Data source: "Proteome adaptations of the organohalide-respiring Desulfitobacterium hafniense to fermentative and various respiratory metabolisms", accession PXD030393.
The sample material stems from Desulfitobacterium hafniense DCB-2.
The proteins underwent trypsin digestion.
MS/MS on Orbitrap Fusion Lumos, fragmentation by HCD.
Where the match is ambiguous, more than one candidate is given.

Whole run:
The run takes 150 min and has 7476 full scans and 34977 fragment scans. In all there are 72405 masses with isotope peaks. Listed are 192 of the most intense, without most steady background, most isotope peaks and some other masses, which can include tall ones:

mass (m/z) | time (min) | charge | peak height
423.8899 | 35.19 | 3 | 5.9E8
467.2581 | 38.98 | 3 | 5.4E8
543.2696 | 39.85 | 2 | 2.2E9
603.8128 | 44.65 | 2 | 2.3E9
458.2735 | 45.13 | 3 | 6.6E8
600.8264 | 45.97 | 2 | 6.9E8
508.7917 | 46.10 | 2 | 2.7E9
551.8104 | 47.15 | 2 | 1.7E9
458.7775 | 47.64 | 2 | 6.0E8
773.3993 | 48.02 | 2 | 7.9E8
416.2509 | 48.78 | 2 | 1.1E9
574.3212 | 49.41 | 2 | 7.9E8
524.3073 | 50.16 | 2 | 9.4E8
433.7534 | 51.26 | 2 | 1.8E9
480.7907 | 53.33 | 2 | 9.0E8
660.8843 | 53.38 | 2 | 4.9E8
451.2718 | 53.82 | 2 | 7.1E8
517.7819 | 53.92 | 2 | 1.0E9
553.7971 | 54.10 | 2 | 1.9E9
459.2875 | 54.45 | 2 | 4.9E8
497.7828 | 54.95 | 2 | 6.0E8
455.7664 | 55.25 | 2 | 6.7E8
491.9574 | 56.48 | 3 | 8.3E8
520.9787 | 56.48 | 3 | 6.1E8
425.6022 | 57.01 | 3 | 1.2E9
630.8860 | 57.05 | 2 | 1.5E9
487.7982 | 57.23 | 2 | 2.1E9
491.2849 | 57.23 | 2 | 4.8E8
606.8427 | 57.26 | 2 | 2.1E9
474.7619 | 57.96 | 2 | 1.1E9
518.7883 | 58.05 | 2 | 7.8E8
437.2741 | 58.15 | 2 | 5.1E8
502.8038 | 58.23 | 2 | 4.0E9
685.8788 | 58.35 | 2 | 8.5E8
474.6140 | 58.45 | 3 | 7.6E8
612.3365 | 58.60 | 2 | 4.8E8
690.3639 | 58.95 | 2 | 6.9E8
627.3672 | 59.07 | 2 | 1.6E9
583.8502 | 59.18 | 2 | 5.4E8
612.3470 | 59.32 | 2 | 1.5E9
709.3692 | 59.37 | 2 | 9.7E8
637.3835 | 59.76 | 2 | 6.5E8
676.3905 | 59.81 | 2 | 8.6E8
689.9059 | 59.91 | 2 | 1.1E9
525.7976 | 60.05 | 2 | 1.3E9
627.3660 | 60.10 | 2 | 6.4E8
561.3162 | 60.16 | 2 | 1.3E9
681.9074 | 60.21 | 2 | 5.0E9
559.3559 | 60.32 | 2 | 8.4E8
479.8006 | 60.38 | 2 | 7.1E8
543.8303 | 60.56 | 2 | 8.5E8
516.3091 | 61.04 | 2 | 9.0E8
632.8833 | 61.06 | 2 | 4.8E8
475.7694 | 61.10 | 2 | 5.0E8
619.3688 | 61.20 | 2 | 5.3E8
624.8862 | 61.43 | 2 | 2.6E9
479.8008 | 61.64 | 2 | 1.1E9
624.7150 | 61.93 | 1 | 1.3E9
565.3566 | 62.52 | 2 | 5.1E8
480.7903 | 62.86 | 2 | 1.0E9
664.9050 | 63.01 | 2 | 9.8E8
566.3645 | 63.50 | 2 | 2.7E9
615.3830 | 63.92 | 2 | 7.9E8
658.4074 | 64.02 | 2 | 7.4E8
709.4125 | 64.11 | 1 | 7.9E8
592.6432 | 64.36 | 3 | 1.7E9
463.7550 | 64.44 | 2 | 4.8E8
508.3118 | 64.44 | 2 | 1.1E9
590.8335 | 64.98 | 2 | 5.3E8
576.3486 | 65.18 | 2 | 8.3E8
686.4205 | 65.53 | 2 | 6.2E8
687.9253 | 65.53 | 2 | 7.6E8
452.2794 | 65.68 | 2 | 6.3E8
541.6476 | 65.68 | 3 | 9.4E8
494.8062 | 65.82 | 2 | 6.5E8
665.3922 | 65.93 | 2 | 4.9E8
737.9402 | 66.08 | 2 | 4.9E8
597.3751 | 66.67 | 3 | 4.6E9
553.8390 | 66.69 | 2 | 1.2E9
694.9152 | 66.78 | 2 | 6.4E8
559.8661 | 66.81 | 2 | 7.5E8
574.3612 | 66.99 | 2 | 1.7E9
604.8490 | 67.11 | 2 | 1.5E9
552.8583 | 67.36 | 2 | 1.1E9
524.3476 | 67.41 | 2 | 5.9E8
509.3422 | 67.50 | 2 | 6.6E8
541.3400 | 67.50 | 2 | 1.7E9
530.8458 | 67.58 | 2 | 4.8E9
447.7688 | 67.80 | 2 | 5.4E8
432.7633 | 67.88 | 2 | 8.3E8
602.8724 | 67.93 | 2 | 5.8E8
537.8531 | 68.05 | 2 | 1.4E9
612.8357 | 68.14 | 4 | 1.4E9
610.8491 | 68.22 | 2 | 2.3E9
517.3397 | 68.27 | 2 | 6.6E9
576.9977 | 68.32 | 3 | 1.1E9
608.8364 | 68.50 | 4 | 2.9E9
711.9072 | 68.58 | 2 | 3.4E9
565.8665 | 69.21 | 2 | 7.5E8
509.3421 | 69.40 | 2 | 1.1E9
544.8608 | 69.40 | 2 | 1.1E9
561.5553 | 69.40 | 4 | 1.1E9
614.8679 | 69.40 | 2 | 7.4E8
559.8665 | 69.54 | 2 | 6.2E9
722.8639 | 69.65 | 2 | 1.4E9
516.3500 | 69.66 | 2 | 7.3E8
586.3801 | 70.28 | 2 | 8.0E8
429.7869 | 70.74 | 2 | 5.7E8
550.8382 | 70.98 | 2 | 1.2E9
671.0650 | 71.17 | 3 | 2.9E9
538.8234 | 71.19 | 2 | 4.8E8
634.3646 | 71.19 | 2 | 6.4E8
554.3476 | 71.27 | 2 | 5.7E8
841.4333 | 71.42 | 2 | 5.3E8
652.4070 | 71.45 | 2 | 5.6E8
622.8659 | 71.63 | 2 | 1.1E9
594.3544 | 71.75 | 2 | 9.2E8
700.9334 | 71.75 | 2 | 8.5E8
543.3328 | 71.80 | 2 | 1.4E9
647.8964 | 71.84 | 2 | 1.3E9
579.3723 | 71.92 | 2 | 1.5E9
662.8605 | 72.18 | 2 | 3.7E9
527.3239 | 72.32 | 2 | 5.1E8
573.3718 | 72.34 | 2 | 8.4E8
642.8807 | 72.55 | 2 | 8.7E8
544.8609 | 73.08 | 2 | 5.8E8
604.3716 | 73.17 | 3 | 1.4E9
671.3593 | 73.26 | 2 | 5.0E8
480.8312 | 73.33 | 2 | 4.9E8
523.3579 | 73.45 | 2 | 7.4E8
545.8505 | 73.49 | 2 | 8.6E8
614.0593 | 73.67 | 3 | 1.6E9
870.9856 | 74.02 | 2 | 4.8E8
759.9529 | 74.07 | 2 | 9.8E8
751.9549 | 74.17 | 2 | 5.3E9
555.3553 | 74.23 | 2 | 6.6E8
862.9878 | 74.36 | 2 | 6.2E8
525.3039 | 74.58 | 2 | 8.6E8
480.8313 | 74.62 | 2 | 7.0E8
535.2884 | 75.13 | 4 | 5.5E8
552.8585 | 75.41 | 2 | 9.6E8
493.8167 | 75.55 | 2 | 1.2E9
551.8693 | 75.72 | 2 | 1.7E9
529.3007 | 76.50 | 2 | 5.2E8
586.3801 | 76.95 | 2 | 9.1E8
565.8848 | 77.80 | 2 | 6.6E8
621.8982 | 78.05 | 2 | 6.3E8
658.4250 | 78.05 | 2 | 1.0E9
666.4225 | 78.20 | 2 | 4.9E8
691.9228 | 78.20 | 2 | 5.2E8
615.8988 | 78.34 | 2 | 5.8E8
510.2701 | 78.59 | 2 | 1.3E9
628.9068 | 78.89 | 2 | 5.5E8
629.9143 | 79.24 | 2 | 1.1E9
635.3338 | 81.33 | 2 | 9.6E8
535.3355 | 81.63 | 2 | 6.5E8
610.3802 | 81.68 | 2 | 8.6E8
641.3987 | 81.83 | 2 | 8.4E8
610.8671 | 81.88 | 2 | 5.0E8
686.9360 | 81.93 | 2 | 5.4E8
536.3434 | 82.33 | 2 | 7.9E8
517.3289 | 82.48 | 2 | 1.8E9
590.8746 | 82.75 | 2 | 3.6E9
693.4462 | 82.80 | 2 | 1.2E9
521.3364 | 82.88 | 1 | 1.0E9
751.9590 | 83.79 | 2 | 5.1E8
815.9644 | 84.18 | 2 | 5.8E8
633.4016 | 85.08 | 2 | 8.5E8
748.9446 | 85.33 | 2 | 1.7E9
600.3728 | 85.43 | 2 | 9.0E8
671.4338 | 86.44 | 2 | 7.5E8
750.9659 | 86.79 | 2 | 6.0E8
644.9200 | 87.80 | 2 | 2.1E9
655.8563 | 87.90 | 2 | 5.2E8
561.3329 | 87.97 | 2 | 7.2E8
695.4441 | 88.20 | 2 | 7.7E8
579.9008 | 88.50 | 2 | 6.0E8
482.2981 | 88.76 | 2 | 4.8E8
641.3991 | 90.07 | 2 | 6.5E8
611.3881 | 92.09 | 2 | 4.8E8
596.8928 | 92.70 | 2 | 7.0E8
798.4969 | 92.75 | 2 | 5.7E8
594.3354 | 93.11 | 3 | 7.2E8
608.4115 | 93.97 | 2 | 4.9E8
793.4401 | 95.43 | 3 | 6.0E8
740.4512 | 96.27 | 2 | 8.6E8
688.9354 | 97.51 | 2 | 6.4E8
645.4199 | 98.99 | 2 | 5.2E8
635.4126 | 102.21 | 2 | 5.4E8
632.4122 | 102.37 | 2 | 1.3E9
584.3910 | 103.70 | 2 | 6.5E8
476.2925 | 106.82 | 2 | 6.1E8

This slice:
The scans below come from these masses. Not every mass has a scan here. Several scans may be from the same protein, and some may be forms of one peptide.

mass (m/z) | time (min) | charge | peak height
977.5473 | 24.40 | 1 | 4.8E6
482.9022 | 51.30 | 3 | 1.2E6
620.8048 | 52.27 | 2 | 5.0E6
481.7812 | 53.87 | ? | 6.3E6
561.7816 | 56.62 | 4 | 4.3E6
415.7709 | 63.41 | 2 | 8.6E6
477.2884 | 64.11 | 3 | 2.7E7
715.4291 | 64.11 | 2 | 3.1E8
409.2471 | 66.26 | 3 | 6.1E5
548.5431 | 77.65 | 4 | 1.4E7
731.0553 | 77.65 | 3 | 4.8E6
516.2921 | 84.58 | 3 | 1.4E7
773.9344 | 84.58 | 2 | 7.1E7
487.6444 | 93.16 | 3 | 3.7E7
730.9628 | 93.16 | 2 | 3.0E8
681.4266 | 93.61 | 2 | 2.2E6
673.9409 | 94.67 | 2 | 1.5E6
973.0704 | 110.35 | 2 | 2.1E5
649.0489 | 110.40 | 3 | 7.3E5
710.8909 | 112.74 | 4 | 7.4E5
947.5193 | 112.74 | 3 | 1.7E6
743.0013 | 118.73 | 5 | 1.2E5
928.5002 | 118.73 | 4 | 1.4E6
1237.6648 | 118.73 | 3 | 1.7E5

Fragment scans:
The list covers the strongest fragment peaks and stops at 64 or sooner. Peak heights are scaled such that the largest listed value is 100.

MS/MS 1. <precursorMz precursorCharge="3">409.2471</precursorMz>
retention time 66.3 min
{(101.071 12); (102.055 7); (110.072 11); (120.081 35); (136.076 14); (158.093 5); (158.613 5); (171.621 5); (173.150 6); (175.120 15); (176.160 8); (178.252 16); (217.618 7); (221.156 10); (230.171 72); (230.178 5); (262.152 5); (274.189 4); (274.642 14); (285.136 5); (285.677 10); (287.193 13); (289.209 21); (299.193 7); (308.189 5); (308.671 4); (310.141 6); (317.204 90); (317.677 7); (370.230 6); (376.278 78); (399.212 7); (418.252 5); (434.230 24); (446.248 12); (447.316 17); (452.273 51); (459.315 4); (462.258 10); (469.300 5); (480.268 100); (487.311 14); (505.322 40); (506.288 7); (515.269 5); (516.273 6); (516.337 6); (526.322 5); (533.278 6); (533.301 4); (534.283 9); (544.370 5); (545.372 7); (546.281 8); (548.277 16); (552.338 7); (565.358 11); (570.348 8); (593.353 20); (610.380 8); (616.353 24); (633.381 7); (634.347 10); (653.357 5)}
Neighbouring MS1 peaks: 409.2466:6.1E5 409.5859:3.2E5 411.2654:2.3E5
Top candidate: no confident match

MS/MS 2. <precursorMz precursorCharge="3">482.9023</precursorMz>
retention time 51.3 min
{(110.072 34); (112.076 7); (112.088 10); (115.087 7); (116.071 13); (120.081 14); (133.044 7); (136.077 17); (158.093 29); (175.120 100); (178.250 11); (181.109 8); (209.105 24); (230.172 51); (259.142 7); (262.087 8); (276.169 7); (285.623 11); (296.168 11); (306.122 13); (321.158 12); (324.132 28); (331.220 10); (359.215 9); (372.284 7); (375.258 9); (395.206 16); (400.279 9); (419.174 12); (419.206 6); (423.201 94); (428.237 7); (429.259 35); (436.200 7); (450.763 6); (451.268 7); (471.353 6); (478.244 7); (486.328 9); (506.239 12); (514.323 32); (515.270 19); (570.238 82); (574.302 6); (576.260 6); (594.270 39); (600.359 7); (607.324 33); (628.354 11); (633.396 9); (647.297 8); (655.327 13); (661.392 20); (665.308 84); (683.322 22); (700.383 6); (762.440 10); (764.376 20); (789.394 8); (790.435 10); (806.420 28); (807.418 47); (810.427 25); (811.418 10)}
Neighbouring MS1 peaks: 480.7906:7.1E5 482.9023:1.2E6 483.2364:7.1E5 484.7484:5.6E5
Top candidate: HADVM(ox)IVAGTC(cam)TR
How sure: very high, 99%
Other contenders: none
From: NADH-quinone oxidoreductase subunit B (nuoB, B8FRK6)
Explained peaks: 110.072: imm H; 112.088: imm R-NH3; 133.044: imm C(cam); 158.093: y1-NH3; 175.120: y1; 181.109: a2; 209.105: b2; 259.142: y2-NH3; 262.087: internal-TC(cam); 276.169: y2; 285.623: b5 2+; 306.122: b3-H2O; 324.132: b3; 395.206: a4; 419.174: y3-NH3; 423.201: b4; 436.200: y3; 506.239: b5-CH4SO; 570.238: b5; 576.260: y5-H2O; 594.270: y5; 647.297: y6-H2O; 655.327: a6; 665.308: y6; 683.322: b6; 764.376: y7

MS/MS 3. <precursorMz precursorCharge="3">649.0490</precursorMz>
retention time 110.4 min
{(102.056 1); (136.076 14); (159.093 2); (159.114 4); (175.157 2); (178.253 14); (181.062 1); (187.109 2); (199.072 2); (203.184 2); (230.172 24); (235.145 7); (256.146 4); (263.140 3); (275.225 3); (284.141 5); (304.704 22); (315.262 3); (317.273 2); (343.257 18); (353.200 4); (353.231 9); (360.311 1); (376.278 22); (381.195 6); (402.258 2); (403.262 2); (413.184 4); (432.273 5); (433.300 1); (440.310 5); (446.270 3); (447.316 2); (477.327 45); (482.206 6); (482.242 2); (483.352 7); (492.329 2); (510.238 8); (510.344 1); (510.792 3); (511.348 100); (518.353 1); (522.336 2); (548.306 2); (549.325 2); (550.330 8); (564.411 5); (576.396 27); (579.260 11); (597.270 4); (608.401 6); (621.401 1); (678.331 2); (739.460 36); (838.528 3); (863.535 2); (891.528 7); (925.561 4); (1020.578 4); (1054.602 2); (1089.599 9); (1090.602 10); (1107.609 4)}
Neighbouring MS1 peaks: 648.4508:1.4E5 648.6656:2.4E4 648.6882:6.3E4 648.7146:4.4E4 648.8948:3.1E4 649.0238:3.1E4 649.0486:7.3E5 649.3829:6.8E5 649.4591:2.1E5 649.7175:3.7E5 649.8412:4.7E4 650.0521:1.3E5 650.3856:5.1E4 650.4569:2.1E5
Top candidate: (tmt)-LPAPPWESVYVTK(tmt)
How sure: very high, 99%
Other contenders: none
From: Cytoplasmic chaperone TorD family protein (Dhaf_2340, B8FTD7)
Explained peaks: 102.056: imm E; 136.076: imm Y; 159.093: imm W; 159.114: internal-SV-CO; 187.109: internal-SV; 230.172: whole tag; 235.145: internal-VY-CO; 256.146: internal-PW-CO; 263.140: internal-VY; 284.141: internal-PW; 315.262: a1; 343.257: b1; 376.278: y1; 381.195: internal-PPW; 413.184: internal-PWE; 440.310: b2; 477.327: y2; 483.352: a3; 510.238: internal-PPWE; 511.348: b3; 576.396: y3; 597.270: internal-PPWES; 608.401: b4; 678.331: internal-PAPPWE; 739.460: y4; 838.528: y5; 863.535: a6; 891.528: b6; 925.561: y6; 1020.578: b7; 1054.602: y7; 1089.599: b8-H2O; 1090.602: b8-H2O M+1; 1107.609: b8

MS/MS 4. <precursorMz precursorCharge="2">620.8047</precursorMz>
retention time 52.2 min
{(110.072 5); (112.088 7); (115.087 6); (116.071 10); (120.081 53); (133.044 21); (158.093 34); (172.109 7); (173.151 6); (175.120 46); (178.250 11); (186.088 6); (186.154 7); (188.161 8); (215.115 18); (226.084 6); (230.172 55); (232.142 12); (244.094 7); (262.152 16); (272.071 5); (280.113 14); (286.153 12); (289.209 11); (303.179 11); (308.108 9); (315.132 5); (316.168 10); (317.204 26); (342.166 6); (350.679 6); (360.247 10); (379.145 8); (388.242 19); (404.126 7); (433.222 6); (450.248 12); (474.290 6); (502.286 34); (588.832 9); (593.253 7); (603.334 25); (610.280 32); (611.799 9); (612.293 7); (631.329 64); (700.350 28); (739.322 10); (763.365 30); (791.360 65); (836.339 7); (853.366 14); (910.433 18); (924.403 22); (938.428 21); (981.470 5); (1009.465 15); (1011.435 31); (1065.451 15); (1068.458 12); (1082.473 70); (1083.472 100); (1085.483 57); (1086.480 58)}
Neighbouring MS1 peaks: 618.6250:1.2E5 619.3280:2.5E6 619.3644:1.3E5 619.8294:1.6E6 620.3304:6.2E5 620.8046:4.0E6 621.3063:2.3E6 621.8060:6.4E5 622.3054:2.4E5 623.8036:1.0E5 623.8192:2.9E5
Top candidate: (tmt)-SANEC(cam)FAGR
How sure: very high, 99%
Other contenders: none
From: Zinc finger CDGSH-type domain protein (Dhaf_0591, B8FV11)
Explained peaks: 112.088: imm R-NH3; 120.081: imm F; 133.044: imm C(cam); 158.093: y1-NH3; 175.120: y1; 186.088: internal-AN; 215.115: y2-NH3; 226.084: internal-NE-H2O; 230.172: whole tag; 232.142: y2; 244.094: internal-NE; 280.113: internal-C(cam)F-CO; 286.153: y3-NH3; 289.209: a1; 303.179: y3; 308.108: internal-C(cam)F; 315.132: internal-ANE; 317.204: b1; 360.247: a2; 379.145: internal-C(cam)FA; 388.242: b2; 404.126: internal-NEC(cam); 433.222: y4-NH3; 450.248: y4; 474.290: a3; 502.286: b3; 593.253: y5-NH3; 603.334: a4; 610.280: y5; 611.799: p-H2O 2+; 612.293: p-NH3 2+; 631.329: b4; 739.322: y6; 763.365: a5; 791.360: b5; 836.339: y7-NH3; 853.366: y7; 910.433: a6; 924.403: y8; 938.428: b6; 981.470: a7; 1009.465: b7

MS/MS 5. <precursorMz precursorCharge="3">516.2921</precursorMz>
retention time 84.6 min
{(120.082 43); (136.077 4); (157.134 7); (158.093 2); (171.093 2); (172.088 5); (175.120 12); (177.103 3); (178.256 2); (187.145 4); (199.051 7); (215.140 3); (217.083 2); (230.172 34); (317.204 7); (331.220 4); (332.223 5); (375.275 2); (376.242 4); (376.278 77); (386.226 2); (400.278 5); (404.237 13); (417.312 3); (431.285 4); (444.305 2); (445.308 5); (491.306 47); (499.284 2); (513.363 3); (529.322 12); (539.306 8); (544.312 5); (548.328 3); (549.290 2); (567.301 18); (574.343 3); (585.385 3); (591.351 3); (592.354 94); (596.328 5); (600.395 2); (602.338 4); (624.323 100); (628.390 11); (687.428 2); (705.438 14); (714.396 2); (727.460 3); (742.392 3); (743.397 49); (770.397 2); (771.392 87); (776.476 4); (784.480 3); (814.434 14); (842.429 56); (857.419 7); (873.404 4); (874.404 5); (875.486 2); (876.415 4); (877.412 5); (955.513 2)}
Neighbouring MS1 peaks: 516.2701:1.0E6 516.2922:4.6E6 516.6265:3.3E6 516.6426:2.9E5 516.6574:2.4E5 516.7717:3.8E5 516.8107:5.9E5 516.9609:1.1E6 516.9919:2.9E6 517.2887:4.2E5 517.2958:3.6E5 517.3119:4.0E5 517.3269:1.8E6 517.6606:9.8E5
Top candidate: (tmt)-SSYGFAITDK(tmt)
How sure: very high, 99%
Other contenders: none
From: 2-hydroxyglutaryl-CoA dehydratase D-component (Dhaf_3912, B8FSD9)
Explained peaks: 120.082: imm F; 136.077: imm Y; 187.145: internal-IT-CO; 215.140: internal-IT; 217.083: internal-TD; 230.172: whole tag; 317.204: b1; 376.242: a2; 376.278: y1; 386.226: b2-H2O; 404.237: b2; 491.306: y2; 539.306: a3; 549.290: b3-H2O; 567.301: b3; 574.343: y3-H2O; 592.354: y3; 596.328: a4; 624.323: b4; 687.428: y4-H2O; 705.438: y4; 743.397: a5; 771.392: b5; 776.476: y5; 814.434: a6; 842.429: b6; 955.513: b7

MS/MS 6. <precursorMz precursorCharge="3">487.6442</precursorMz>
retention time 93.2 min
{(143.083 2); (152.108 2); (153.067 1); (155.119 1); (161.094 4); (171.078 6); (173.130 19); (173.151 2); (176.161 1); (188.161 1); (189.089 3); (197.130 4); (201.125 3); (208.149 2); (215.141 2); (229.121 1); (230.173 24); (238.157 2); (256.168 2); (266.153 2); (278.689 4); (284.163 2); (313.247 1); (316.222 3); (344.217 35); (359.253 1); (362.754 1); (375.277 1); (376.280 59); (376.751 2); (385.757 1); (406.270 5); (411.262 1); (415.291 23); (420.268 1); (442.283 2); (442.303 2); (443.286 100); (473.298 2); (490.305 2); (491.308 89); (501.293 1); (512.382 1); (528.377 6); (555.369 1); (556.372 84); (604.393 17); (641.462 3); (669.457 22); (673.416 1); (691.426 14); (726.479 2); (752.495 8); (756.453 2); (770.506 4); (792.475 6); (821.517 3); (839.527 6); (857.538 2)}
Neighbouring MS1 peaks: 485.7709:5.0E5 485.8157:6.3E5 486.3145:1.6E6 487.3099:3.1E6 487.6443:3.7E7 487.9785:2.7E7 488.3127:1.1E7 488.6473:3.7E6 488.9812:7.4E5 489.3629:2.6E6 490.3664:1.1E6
Top candidate: (tmt)-NVLLTSIDK(tmt)
How sure: very high, 99%
Other contenders: none
From: NADH-quinone oxidoreductase subunit B (nuoB, B8FRK6)
Explained peaks: 161.094: internal-TS-CO; 171.078: internal-TS-H2O; 173.130: internal-SI-CO; 189.089: internal-TS; 197.130: internal-LT-H2O; 201.125: internal-SI; 215.141: internal-LT; 229.121: internal-ID; 230.173: whole tag; 316.222: a1; 344.217: b1; 359.253: y1-NH3; 376.280: y1; 415.291: a2; 443.286: b2; 473.298: y2-H2O; 491.308: y2; 528.377: a3; 556.372: b3; 604.393: y3; 641.462: a4; 669.457: b4; 673.416: y4-H2O; 691.426: y4; 752.495: b5-H2O; 770.506: b5; 792.475: y5; 839.527: b6-H2O; 857.538: b6

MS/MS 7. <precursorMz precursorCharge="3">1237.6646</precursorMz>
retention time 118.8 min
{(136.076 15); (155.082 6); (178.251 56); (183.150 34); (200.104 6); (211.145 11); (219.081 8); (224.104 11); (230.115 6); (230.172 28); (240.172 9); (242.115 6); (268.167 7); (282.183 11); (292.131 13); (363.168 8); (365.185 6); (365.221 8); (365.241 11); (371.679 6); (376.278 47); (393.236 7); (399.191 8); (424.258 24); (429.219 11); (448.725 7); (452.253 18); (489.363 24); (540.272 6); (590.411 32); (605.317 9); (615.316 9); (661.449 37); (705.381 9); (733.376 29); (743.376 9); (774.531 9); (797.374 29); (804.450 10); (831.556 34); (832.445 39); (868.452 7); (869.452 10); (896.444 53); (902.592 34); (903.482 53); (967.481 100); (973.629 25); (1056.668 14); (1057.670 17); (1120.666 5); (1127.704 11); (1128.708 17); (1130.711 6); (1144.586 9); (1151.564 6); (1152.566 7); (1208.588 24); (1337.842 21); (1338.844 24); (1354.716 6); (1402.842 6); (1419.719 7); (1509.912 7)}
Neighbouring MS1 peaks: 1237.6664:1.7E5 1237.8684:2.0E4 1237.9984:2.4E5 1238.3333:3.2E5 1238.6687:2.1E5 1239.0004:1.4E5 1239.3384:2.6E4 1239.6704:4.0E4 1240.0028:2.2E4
Top candidate: (tmt)-YM(ox)EQVAPSGPIYQAGTLSGNPLAM(ox)AAGLATLK(tmt)
How sure: very high, 99%
Other contenders: none
From: Glutamate-1-semialdehyde 2,1-aminomutase (hemL, B8G2L6)
Explained peaks: 136.076: imm Y; 155.082: internal-GP; 183.150: internal-PI-CO; 200.104: internal-QA; 211.145: internal-PI; 219.081: internal-AM(ox); 224.104: internal-PSG-H2O; 230.115: internal-AGT; 230.172: whole tag; 242.115: internal-PSG; 268.167: internal-VAP; 282.183: internal-PLA; 292.131: internal-YQ; 363.168: internal-YQA; 365.241: a1; 376.278: y1; 393.236: b1; 429.219: internal-PLAM(ox); 452.253: internal-PSGPI; 489.363: y2; 540.272: b2; 590.411: y3; 605.317: b3-CH4SO; 615.316: internal-PSGPIY; 661.449: y4; 733.376: b4-CH4SO; 774.531: y5; 797.374: b4; 831.556: y6; 832.445: b5-CH4SO; 868.452: a5; 896.444: b5; 902.592: y7; 903.482: b6-CH4SO; 967.481: b6; 973.629: y8; 1056.668: y9-CH4SO; 1057.670: y9-CH4SO M+1; 1120.666: y9; 1127.704: y10-CH4SO; 1144.586: b9-CH4SO; 1151.564: b8; 1152.566: b8 M+1; 1208.588: b9; 1337.842: y12-CH4SO; 1338.844: y12-CH4SO M+1

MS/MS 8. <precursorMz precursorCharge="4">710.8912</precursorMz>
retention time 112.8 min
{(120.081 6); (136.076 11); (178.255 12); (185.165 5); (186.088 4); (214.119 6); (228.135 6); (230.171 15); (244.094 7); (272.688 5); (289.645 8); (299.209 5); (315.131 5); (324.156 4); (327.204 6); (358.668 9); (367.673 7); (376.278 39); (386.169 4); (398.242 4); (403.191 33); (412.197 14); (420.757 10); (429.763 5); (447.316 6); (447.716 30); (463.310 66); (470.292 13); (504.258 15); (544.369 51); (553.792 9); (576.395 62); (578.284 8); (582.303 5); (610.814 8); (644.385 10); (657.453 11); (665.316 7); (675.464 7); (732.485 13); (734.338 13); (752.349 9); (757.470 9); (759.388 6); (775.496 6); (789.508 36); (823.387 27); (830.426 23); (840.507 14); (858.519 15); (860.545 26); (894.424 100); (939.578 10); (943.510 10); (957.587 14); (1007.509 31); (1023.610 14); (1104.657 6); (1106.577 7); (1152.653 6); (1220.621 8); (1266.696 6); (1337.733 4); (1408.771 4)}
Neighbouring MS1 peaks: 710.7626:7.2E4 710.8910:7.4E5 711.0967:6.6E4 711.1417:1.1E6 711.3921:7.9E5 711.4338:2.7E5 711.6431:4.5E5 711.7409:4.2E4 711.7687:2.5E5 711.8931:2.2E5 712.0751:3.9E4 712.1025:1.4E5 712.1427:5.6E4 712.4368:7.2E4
Top candidate: (tmt)-GM(ox)GSSSAAIVGGLVAANEYAGGVLSK(tmt)
How sure: very high, 99%
Other contenders: none
From: Homoserine kinase (thrB, B8FU92)
Explained peaks: 136.076: imm Y; 186.088: internal-AN; 214.119: internal-VGG; 228.135: internal-GGL; 230.171: whole tag; 244.094: internal-NE; 315.131: internal-ANE; 327.204: internal-IVGG; 376.278: y1; 386.169: internal-AANE; 463.310: y2; 576.395: y3; 578.284: b4; 657.453: y4-H2O; 665.316: b5; 675.464: y4; 732.485: y5; 734.338: b6-H2O; 752.349: b6; 759.388: b7-CH4SO; 789.508: y6; 823.387: b7; 830.426: b8-CH4SO; 860.545: y7; 894.424: b8; 943.510: b9-CH4SO; 1007.509: b9; 1023.610: y8; 1106.577: b10; 1152.653: y9; 1220.621: b12; 1266.696: y10; 1337.733: y11; 1408.771: y12
Another precursor seems to contribute: (tmt)-VVSEITVFGGTGVIPAK(tmt)/3 at m/z 711.43, with 447.316: y2; 544.369: y3; 644.385: b4; 757.470: b5; 858.519: b6; 957.587: b7; 1104.657: b8

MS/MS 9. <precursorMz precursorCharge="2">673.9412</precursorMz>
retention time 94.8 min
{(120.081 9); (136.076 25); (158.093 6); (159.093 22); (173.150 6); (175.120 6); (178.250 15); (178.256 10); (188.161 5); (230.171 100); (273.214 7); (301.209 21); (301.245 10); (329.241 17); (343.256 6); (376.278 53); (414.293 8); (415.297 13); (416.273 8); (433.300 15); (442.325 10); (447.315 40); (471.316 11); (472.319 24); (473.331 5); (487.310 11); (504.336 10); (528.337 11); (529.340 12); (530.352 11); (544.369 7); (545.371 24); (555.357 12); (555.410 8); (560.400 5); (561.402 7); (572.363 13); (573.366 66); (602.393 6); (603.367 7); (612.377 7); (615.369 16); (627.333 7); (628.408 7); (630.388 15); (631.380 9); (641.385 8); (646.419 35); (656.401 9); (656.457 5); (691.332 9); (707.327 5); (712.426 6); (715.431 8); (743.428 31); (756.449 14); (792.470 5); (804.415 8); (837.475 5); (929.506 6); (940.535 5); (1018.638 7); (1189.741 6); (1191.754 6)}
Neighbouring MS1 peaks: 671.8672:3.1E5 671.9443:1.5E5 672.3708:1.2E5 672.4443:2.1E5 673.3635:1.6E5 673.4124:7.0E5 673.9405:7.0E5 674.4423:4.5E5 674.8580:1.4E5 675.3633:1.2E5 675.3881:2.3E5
Relative to scan 6, the neutral mass is about 114.04 Da lighter. Shared peaks include scan 6's y1 and y5. Shifted by that mass: scan 6's b2 to 329.241 (b1 here), b3 to 442.325 (b2 here), b4 to 555.410 (b3 here), b5 to 656.457 (b4 here).
Top candidate: (tmt)-VLLTSIDK(tmt)
How sure: low, 55%
Other contenders: none
From: NADH-quinone oxidoreductase subunit B (nuoB, B8FRK6), if the peptide is right
Explained peaks: 230.171: whole tag; 301.245: a1; 329.241: b1; 376.278: y1; 442.325: b2; 555.410: b3; 656.457: b4; 792.470: y5; 1018.638: y7

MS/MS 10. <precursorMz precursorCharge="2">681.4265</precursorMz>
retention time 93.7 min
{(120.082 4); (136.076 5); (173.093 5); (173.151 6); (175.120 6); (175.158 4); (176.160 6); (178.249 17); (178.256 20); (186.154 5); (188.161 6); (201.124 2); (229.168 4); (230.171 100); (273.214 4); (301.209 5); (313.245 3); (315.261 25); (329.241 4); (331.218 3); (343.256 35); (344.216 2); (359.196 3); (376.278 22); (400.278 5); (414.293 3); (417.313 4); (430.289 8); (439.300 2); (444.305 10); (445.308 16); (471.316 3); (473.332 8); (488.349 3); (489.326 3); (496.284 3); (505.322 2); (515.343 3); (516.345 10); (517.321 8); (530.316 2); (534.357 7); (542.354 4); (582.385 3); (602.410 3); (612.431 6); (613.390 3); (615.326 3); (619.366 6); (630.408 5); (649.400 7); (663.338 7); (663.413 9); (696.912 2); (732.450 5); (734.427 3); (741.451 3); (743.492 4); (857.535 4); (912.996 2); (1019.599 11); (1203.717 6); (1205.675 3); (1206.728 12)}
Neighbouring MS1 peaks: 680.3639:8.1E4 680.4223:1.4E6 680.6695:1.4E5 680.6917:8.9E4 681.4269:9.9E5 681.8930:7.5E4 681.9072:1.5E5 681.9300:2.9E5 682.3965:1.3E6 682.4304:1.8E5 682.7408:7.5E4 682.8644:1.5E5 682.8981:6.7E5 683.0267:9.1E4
Top candidate: (tmt)-LSSLLNEK(tmt)
How sure: high, 95%
Other contenders: none
From: Sigma54 specific transcriptional regulator, Fis family (Dhaf_0585, B8FV05)
Explained peaks: 230.171: whole tag; 315.261: a1; 343.256: b1; 376.278: y1; 430.289: b2; 489.326: a3; 505.322: y2; 517.321: b3; 602.410: a4; 619.366: y3; 630.408: b4; 732.450: y4; 743.492: b5; 857.535: b6; 1019.599: y7

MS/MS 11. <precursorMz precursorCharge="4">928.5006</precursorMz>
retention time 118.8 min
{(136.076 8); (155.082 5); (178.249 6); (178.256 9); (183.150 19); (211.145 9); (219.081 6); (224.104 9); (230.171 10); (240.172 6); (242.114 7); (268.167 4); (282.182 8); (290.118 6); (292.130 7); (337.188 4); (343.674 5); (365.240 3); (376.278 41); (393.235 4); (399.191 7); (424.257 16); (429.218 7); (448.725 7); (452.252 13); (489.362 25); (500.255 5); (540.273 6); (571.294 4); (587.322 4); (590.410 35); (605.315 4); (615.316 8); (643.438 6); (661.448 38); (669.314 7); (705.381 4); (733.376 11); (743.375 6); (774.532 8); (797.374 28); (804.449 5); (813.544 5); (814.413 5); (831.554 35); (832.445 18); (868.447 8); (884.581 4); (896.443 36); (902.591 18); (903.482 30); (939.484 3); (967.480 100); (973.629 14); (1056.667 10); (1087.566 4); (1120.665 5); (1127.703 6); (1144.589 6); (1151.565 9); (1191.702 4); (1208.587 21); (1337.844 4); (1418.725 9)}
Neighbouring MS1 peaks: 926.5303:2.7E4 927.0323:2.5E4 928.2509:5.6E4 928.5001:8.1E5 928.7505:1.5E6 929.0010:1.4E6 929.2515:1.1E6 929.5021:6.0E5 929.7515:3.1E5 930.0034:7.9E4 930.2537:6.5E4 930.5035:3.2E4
Same neutral mass as scan 7, at another charge and at about the same time. Shared peaks include scan 7's y2, y3, y4, y5, y6, y7, y8 and y9.
Top candidate: (tmt)-YM(ox)EQVAPSGPIYQAGTLSGNPLAM(ox)AAGLATLK(tmt)
How sure: very high, 99%
Other contenders: none
From: Glutamate-1-semialdehyde 2,1-aminomutase (hemL, B8G2L6)
Explained peaks: 136.076: imm Y; 155.082: internal-GP; 183.150: internal-PI-CO; 211.145: internal-PI; 219.081: internal-AM(ox); 224.104: internal-PSG-H2O; 230.171: whole tag; 242.114: internal-PSG; 268.167: internal-VAP; 282.182: internal-PLA; 290.118: internal-AM(ox)A; 292.130: internal-YQ; 365.240: a1; 376.278: y1; 393.235: b1; 429.218: internal-PLAM(ox); 452.252: internal-PSGPI; 489.362: y2; 500.255: internal-PLAM(ox)A; 540.273: b2; 571.294: internal-PLAM(ox)AA; 590.410: y3; 605.315: b3-CH4SO; 615.316: internal-PSGPIY; 643.438: y4-H2O; 661.448: y4; 669.314: b3; 733.376: b4-CH4SO; 774.532: y5; 797.374: b4; 813.544: y6-H2O; 831.554: y6; 832.445: b5-CH4SO; 868.447: a5; 884.581: y7-H2O; 896.443: b5; 902.591: y7; 903.482: b6-CH4SO; 939.484: a6; 967.480: b6; 973.629: y8; 1056.667: y9-CH4SO; 1087.566: b8-CH4SO; 1120.665: y9; 1127.703: y10-CH4SO; 1144.589: b9-CH4SO; 1151.565: b8; 1191.702: y10; 1208.587: b9; 1337.844: y12-CH4SO; 1418.725: b11

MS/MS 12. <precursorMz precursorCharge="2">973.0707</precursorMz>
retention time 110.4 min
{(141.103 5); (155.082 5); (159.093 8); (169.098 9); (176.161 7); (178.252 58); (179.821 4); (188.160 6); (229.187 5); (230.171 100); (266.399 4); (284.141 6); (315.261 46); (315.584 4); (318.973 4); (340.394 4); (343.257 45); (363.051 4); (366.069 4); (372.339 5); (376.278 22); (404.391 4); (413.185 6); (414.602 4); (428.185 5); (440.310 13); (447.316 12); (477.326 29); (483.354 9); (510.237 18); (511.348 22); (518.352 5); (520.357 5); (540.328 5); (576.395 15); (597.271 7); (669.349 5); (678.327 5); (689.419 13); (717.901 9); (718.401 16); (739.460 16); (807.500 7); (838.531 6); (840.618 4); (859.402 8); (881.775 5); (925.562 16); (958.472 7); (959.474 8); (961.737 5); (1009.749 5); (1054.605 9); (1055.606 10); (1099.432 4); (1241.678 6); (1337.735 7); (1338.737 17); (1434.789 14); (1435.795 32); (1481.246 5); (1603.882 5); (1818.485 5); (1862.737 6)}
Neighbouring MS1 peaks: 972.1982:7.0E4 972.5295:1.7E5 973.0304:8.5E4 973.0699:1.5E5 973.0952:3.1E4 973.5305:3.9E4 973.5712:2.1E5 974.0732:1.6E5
Same neutral mass as scan 3, at another charge and at about the same time. Shared peaks include scan 3's b3, y1, y2, y3, y4, y5, y6 and y7.
Top candidate: (tmt)-LPAPPWESVYVTK(tmt)
How sure: very high, 99%
Other contenders: none
From: Cytoplasmic chaperone TorD family protein (Dhaf_2340, B8FTD7)
Explained peaks: 159.093: imm W; 230.171: whole tag; 315.261: a1; 343.257: b1; 376.278: y1; 413.185: internal-PWE; 440.310: b2; 477.326: y2; 483.354: a3; 510.237: internal-PPWE; 511.348: b3; 576.395: y3; 597.271: internal-PPWES; 678.327: internal-PAPPWE; 717.901: y10 2+; 739.460: y4; 838.531: y5; 925.562: y6; 1054.605: y7; 1055.606: y7 M+1; 1337.735: y9; 1434.789: y10

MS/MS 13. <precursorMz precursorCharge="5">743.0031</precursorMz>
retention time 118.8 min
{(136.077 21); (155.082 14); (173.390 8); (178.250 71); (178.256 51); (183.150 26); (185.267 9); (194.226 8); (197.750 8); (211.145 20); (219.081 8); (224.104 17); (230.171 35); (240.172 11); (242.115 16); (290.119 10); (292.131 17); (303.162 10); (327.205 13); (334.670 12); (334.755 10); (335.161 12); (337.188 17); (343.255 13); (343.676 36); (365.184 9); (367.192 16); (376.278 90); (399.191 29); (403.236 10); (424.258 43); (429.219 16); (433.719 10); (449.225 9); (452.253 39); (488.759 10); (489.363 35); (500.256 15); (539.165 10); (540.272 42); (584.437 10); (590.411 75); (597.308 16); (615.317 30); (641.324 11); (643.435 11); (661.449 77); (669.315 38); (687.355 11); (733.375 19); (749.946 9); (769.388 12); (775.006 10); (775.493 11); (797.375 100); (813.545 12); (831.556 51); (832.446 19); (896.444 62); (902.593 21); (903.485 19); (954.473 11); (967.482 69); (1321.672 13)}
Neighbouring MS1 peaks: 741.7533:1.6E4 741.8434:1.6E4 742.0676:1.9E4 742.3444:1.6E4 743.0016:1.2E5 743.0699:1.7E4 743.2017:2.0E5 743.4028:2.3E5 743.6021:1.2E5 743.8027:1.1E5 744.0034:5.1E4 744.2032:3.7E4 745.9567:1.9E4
The same neutral mass as scan 11, at another charge and at about the same time. The peaks in common include scan 11's b5, b6, y1, y2, y3, y4, y6 and y7.
Top candidate: (tmt)-YM(ox)EQVAPSGPIYQAGTLSGNPLAM(ox)AAGLATLK(tmt)
How sure: high, 90%
Other contenders: none
From: Glutamate-1-semialdehyde 2,1-aminomutase (hemL, B8G2L6)
Explained peaks: 136.077: imm Y; 155.082: internal-GP; 183.150: internal-PI-CO; 211.145: internal-PI; 219.081: internal-AM(ox); 224.104: internal-PSG-H2O; 230.171: whole tag; 242.115: internal-PSG; 290.119: internal-AM(ox)A; 292.131: internal-YQ; 376.278: y1; 429.219: internal-PLAM(ox); 452.253: internal-PSGPI; 489.363: y2; 500.256: internal-PLAM(ox)A; 540.272: b2; 590.411: y3; 615.317: internal-PSGPIY; 641.324: a3; 643.435: y4-H2O; 661.449: y4; 669.315: b3; 733.375: b4-CH4SO; 797.375: b4; 813.545: y6-H2O; 831.556: y6; 832.446: b5-CH4SO; 896.444: b5; 902.593: y7; 903.485: b6-CH4SO; 967.482: b6

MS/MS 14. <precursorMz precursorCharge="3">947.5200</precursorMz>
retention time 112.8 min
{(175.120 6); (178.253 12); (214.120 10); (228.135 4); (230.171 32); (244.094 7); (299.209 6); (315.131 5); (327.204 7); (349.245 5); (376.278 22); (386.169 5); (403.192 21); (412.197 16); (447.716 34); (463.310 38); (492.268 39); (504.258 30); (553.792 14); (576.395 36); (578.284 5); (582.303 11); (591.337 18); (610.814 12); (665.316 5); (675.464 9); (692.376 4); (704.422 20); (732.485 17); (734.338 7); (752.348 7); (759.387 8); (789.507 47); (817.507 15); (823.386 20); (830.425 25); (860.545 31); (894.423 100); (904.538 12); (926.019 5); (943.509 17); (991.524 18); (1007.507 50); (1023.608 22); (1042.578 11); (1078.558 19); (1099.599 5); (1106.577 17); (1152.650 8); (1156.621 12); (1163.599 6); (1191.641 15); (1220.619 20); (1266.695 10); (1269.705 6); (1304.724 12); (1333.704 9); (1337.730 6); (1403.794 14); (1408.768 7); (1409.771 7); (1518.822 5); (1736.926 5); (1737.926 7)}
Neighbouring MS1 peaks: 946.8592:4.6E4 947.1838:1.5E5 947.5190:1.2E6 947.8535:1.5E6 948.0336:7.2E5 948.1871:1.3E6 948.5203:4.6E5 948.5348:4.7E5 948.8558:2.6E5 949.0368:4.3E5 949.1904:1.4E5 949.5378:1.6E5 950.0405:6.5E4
The same neutral mass as scan 8, in a different charge state and at about the same time. Recurring here: that scan's y5, y6, y7, y8, y9, y10, y11 and y12.
Top candidate: (tmt)-GM(ox)GSSSAAIVGGLVAANEYAGGVLSK(tmt)
How sure: very high, 99%
Other contenders: none
From: Homoserine kinase (thrB, B8FU92)
Explained peaks: 214.120: internal-VGG; 228.135: internal-GGL; 230.171: whole tag; 244.094: internal-NE; 315.131: internal-ANE; 327.204: internal-IVGG; 376.278: y1; 386.169: internal-AANE; 463.310: y2; 576.395: y3; 578.284: b4; 665.316: b5; 675.464: y4; 732.485: y5; 734.338: b6-H2O; 752.348: b6; 759.387: b7-CH4SO; 789.507: y6; 823.386: b7; 830.425: b8-CH4SO; 860.545: y7; 894.423: b8; 943.509: b9-CH4SO; 1007.507: b9; 1023.608: y8; 1042.578: b10-CH4SO; 1099.599: b11-CH4SO; 1106.577: b10; 1152.650: y9; 1156.621: b12-CH4SO; 1163.599: b11; 1220.619: b12; 1266.695: y10; 1269.705: b13-CH4SO; 1333.704: b13; 1337.730: y11; 1408.768: y12; 1409.771: y12 M+1
Another precursor seems to contribute: (tmt)-FDVLLSPTTPTTAFR/2 at m/z 948.03, with 175.120: y1; 492.268: b2; 591.337: b3; 692.376: y6; 704.422: b4; 817.507: b5; 904.538: b6; 991.524: y9; 1078.558: y10; 1191.641: y11; 1304.724: y12; 1403.794: y13; 1518.822: y14

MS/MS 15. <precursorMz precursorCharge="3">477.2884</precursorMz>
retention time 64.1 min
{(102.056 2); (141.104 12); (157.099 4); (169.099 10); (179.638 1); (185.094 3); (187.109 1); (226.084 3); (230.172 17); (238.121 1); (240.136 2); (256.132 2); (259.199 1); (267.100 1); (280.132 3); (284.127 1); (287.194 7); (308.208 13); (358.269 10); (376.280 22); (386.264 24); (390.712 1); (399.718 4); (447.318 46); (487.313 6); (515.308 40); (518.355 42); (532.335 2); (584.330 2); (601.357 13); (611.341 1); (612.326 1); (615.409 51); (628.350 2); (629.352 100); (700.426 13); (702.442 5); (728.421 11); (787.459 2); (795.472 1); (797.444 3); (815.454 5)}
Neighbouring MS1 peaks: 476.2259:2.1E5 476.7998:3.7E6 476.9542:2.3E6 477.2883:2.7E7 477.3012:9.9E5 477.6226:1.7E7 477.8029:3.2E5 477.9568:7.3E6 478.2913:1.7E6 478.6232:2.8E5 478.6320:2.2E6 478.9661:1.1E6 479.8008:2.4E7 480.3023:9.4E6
Top candidate: (tmt)-GVENVSPAAK(tmt)
How sure: very high, 99%
Other contenders: none
From: 2-hydroxyglutaryl-CoA dehydratase D-component (Dhaf_3912, B8FSD9)
Explained peaks: 102.056: imm E; 141.104: internal-PA-CO; 157.099: internal-SP-CO; 169.099: internal-PA; 185.094: internal-SP; 187.109: internal-VS; 230.172: whole tag; 238.121: internal-SPA-H2O; 240.136: internal-PAA; 256.132: internal-SPA; 259.199: a1; 287.194: b1; 308.208: y4 2+; 358.269: a2; 376.280: y1; 386.264: b2; 447.318: y2; 487.313: a3; 515.308: b3; 518.355: y3; 601.357: a4; 611.341: b4-H2O; 612.326: b4-NH3; 615.409: y4; 629.352: b4; 700.426: a5; 702.442: y5; 728.421: b5; 787.459: a6; 797.444: b6-H2O; 815.454: b6

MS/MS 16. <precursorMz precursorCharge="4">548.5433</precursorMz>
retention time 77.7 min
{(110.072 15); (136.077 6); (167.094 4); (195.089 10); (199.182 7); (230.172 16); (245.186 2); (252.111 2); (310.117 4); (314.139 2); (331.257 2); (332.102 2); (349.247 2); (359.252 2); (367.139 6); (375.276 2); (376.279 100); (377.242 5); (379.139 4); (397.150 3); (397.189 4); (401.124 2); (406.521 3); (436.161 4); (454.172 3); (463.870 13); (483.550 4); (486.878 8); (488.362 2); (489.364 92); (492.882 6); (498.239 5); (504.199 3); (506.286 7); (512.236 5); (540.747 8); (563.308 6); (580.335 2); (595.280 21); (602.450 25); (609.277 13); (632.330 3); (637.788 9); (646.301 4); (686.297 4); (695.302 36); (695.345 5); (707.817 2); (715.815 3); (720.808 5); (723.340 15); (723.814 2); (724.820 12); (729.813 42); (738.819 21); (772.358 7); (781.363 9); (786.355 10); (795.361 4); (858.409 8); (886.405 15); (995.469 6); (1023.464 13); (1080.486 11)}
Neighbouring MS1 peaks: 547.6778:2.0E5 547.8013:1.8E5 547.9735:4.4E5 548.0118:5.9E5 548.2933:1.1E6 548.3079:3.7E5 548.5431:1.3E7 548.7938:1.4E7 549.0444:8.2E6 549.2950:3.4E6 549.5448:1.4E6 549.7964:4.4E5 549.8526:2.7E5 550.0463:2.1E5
Top candidate: (tmt)-FEGC(cam)YHGHGDSLLIK(tmt)
How sure: very high, 99%
Other contenders: none
From: Glutamate-1-semialdehyde 2,1-aminomutase (hemL, B8G2L6)
Explained peaks: 110.072: imm H; 136.077: imm Y; 167.094: internal-HG-CO; 195.089: internal-HG; 230.172: whole tag; 245.186: y2 2+; 252.111: internal-GHG; 310.117: internal-HGD; 349.247: a1; 359.252: y1-NH3; 367.139: internal-GHGD; 376.279: y1; 377.242: b1; 397.150: internal-HGDS; 406.521: b8 3+; 463.870: b10 3+; 489.364: y2; 492.882: b11 3+; 506.286: b2; 512.236: b6 2+; 540.747: b7 2+; 563.308: b3; 602.450: y3; 609.277: b8 2+; 637.788: b9 2+; 686.297: b10-H2O 2+; 695.302: b10 2+; 695.345: a4; 723.340: b4; 729.813: b11-H2O 2+; 738.819: b11 2+; 786.355: b12-H2O 2+; 795.361: b12 2+; 858.409: a5; 886.405: b5; 995.469: a6; 1023.464: b6; 1080.486: b7

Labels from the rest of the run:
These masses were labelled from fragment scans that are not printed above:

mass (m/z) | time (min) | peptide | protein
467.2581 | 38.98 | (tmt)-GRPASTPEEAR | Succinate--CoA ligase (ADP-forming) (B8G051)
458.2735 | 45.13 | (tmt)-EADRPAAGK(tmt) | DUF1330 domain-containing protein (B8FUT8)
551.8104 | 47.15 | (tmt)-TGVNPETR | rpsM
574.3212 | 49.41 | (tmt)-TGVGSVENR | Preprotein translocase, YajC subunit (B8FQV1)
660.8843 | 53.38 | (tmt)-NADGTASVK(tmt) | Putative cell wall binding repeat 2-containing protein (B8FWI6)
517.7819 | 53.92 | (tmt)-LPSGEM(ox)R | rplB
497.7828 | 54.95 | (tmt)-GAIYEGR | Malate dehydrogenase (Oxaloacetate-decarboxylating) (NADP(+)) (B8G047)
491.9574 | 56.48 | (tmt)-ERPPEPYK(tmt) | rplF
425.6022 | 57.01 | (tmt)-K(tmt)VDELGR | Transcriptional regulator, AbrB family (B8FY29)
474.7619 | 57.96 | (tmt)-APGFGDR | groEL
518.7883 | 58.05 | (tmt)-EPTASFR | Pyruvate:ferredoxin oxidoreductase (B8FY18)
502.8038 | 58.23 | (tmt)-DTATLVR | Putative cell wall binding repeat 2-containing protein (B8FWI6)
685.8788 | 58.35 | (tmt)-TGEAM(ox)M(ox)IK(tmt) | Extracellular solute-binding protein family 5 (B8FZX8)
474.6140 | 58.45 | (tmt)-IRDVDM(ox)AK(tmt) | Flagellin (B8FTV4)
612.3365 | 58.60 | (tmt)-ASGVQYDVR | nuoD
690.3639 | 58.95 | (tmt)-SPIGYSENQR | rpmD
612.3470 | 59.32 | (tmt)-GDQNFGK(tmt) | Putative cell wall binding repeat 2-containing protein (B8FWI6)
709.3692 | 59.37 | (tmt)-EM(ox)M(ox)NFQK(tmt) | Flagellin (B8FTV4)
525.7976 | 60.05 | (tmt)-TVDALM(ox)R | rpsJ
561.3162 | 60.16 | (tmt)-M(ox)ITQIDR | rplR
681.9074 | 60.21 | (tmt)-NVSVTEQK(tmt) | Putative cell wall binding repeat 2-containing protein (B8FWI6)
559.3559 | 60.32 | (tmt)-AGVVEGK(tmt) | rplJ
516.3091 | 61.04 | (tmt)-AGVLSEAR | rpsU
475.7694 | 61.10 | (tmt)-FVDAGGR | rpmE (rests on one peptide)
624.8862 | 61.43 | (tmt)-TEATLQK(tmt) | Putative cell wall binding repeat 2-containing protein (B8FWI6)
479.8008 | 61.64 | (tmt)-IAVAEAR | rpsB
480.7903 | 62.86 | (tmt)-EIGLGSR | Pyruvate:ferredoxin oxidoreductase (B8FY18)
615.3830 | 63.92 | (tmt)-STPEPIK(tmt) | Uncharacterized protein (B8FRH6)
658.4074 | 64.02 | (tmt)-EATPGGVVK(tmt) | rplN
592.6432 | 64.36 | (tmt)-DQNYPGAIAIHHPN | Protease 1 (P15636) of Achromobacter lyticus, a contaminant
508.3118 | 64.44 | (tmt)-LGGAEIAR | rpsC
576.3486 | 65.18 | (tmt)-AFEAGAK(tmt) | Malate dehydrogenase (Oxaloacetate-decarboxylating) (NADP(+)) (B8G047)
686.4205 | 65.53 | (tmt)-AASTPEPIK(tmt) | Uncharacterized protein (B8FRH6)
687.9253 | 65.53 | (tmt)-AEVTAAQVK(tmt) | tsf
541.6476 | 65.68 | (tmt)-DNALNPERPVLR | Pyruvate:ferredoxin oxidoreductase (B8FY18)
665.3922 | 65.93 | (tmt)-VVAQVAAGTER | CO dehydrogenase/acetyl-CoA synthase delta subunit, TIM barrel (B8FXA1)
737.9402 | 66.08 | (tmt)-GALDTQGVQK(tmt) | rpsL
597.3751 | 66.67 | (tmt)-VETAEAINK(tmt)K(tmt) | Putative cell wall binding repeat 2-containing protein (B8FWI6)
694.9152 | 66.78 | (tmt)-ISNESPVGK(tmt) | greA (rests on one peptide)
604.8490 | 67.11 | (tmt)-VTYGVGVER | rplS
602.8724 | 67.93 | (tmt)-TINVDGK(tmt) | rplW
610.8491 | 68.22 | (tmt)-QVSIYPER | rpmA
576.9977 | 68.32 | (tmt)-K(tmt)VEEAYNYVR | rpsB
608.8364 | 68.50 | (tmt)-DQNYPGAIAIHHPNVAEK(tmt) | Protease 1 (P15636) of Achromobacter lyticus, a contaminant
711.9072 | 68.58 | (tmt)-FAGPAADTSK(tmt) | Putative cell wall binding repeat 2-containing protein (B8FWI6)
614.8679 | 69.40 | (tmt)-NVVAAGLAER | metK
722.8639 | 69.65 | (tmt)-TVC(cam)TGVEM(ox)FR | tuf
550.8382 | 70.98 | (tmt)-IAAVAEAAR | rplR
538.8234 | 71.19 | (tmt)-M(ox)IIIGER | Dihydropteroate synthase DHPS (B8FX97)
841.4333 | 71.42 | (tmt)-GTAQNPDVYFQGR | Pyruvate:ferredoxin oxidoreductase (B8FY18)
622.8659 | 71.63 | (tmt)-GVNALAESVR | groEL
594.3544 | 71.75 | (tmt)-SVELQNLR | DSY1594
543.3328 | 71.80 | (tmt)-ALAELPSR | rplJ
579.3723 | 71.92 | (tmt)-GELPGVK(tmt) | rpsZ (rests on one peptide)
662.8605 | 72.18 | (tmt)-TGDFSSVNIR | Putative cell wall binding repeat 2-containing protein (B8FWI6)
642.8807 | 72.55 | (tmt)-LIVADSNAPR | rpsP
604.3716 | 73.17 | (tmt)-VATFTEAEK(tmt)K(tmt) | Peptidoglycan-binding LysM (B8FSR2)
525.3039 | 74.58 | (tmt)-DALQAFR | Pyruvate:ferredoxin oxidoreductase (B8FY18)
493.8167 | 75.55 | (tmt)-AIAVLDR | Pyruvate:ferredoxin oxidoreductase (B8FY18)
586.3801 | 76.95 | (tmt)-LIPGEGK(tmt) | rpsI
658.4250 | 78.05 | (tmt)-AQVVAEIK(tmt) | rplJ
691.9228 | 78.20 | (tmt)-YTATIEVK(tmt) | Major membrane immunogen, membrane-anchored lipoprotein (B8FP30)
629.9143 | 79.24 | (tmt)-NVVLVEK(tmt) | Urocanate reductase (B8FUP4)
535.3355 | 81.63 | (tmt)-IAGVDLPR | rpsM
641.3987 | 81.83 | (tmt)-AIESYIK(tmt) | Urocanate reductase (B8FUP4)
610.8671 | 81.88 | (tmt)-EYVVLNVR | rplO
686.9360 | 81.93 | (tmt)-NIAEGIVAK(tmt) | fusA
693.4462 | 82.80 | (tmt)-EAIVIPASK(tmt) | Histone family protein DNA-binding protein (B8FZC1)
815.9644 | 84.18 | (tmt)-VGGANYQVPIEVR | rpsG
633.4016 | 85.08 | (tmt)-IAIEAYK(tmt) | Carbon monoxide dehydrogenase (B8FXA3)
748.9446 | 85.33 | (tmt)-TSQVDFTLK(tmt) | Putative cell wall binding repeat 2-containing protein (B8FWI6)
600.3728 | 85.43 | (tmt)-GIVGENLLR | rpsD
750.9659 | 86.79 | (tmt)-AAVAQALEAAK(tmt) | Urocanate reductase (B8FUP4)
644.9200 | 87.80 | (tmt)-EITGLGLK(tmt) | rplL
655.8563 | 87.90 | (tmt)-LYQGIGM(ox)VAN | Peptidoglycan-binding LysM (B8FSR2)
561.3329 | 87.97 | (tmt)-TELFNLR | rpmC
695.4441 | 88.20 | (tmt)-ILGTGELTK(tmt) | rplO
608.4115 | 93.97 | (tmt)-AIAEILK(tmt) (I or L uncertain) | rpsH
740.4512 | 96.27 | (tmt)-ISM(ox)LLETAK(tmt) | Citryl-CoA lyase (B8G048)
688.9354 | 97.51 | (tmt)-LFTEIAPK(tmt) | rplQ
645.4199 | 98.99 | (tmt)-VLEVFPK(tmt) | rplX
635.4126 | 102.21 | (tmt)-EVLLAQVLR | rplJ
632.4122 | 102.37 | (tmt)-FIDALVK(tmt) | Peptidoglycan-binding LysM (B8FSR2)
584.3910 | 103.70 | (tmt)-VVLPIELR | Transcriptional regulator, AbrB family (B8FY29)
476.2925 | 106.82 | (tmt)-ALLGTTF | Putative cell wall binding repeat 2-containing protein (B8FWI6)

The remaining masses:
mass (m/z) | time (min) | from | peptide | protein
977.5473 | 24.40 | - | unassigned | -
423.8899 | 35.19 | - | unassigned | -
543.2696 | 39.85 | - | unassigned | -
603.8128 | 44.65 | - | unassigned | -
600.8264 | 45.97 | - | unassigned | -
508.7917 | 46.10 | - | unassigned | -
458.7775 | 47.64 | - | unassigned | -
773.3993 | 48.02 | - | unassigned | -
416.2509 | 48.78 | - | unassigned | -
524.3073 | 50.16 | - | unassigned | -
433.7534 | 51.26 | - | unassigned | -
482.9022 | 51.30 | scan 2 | HADVM(ox)IVAGTC(cam)TR | nuoB
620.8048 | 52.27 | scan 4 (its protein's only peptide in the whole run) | (tmt)-SANEC(cam)FAGR | Zinc finger CDGSH-type domain protein (B8FV11) (rests on one peptide)
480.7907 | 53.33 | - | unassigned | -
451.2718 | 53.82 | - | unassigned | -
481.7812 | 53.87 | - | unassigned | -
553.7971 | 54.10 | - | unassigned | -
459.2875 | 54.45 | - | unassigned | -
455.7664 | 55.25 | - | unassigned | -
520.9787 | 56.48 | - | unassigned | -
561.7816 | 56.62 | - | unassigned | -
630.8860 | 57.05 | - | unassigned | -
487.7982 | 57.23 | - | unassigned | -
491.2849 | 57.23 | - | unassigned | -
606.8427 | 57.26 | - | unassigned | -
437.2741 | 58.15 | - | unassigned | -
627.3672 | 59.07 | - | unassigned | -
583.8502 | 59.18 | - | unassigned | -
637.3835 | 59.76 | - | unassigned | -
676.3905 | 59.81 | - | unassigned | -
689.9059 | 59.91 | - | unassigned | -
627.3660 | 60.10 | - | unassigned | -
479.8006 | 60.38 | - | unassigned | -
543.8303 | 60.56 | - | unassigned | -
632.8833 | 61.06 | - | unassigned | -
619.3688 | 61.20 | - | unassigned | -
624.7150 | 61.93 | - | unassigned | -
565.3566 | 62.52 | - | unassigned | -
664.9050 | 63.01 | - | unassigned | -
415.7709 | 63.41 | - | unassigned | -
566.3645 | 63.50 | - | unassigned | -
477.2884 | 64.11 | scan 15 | (tmt)-GVENVSPAAK(tmt) | 2-hydroxyglutaryl-CoA dehydratase D-component (B8FSD9)
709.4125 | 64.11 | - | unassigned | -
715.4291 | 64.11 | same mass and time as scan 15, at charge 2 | (tmt)-GVENVSPAAK(tmt) | 2-hydroxyglutaryl-CoA dehydratase D-component (B8FSD9)
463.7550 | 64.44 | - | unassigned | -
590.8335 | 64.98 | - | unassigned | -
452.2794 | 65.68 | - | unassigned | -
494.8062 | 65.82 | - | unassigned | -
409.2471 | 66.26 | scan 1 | unassigned | -
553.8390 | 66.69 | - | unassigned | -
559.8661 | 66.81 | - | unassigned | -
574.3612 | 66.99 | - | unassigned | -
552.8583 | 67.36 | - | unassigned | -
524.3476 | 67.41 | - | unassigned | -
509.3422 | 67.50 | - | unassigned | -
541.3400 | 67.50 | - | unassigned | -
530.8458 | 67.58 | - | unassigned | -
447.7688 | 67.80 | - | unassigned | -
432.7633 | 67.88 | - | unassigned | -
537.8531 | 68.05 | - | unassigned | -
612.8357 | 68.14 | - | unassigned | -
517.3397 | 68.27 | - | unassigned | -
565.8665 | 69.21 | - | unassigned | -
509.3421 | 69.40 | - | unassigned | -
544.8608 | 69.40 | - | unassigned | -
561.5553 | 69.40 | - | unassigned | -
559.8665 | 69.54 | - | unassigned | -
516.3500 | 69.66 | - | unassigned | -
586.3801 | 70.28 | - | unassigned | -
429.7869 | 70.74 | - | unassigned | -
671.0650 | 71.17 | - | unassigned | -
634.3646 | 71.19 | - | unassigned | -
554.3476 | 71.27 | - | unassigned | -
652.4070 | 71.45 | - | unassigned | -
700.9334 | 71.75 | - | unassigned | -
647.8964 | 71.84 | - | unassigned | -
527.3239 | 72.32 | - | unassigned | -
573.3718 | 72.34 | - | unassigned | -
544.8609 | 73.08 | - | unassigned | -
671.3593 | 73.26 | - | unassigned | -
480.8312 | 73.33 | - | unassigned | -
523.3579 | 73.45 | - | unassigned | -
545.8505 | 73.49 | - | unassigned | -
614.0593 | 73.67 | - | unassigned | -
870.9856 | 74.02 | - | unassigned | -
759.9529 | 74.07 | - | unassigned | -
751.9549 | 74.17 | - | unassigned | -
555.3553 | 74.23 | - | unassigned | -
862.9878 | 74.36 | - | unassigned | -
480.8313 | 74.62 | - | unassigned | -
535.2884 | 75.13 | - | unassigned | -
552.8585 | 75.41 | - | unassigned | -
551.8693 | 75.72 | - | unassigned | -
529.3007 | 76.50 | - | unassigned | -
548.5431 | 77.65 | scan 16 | (tmt)-FEGC(cam)YHGHGDSLLIK(tmt) | hemL
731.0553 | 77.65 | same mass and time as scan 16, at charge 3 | (tmt)-FEGC(cam)YHGHGDSLLIK(tmt) | hemL
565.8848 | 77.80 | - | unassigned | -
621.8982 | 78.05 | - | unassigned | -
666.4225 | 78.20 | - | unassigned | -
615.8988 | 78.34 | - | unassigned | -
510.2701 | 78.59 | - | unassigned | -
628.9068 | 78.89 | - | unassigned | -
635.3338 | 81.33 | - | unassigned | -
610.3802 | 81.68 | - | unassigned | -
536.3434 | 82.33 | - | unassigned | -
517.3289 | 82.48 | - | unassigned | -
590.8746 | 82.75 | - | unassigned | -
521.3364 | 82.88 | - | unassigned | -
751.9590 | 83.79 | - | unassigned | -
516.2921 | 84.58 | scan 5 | (tmt)-SSYGFAITDK(tmt) | 2-hydroxyglutaryl-CoA dehydratase D-component (B8FSD9)
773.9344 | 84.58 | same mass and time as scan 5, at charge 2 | (tmt)-SSYGFAITDK(tmt) | 2-hydroxyglutaryl-CoA dehydratase D-component (B8FSD9)
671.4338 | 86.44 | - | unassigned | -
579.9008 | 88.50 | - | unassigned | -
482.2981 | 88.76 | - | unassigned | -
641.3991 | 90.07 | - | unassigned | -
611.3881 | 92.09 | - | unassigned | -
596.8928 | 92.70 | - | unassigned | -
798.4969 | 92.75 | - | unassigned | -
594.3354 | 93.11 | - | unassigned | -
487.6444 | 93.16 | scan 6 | (tmt)-NVLLTSIDK(tmt) | nuoB
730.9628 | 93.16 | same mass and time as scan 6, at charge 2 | (tmt)-NVLLTSIDK(tmt) | nuoB
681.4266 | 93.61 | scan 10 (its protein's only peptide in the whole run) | (tmt)-LSSLLNEK(tmt) | Sigma54 specific transcriptional regulator, Fis family (B8FV05) (rests on one peptide)
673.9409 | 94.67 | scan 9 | (tmt)-VLLTSIDK(tmt) (uncertain) | nuoB, if the peptide is right
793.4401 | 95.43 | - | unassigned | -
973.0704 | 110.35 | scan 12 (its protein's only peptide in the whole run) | (tmt)-LPAPPWESVYVTK(tmt) | Cytoplasmic chaperone TorD family protein (B8FTD7) (rests on one peptide)
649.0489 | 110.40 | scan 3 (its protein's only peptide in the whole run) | (tmt)-LPAPPWESVYVTK(tmt) | Cytoplasmic chaperone TorD family protein (B8FTD7) (rests on one peptide)
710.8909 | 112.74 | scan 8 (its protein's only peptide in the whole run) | (tmt)-GM(ox)GSSSAAIVGGLVAANEYAGGVLSK(tmt) | thrB (rests on one peptide)
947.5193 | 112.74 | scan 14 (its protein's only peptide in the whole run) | (tmt)-GM(ox)GSSSAAIVGGLVAANEYAGGVLSK(tmt) | thrB (rests on one peptide)
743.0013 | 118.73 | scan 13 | (tmt)-YM(ox)EQVAPSGPIYQAGTLSGNPLAM(ox)AAGLATLK(tmt) | hemL
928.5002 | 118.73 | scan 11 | (tmt)-YM(ox)EQVAPSGPIYQAGTLSGNPLAM(ox)AAGLATLK(tmt) | hemL
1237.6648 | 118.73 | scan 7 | (tmt)-YM(ox)EQVAPSGPIYQAGTLSGNPLAM(ox)AAGLATLK(tmt) | hemL

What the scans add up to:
- Scans 2 and 6: 2 peptides of NADH-quinone oxidoreductase subunit B (nuoB, B8FRK6). These scans cover residues 19-27 and 75-87 of its 173 residues. Scan 9 may belong here too.
- Scans 5 and 15: 2 peptides of 2-hydroxyglutaryl-CoA dehydratase D-component (Dhaf_3912, B8FSD9). These scans cover residues 82-91 and 232-241 of its 384 residues.
- Scans 7, 11, 13 and 16: 2 peptides of Glutamate-1-semialdehyde 2,1-aminomutase (hemL, B8G2L6). These scans cover residues 142-156 and 286-317 of its 430 residues.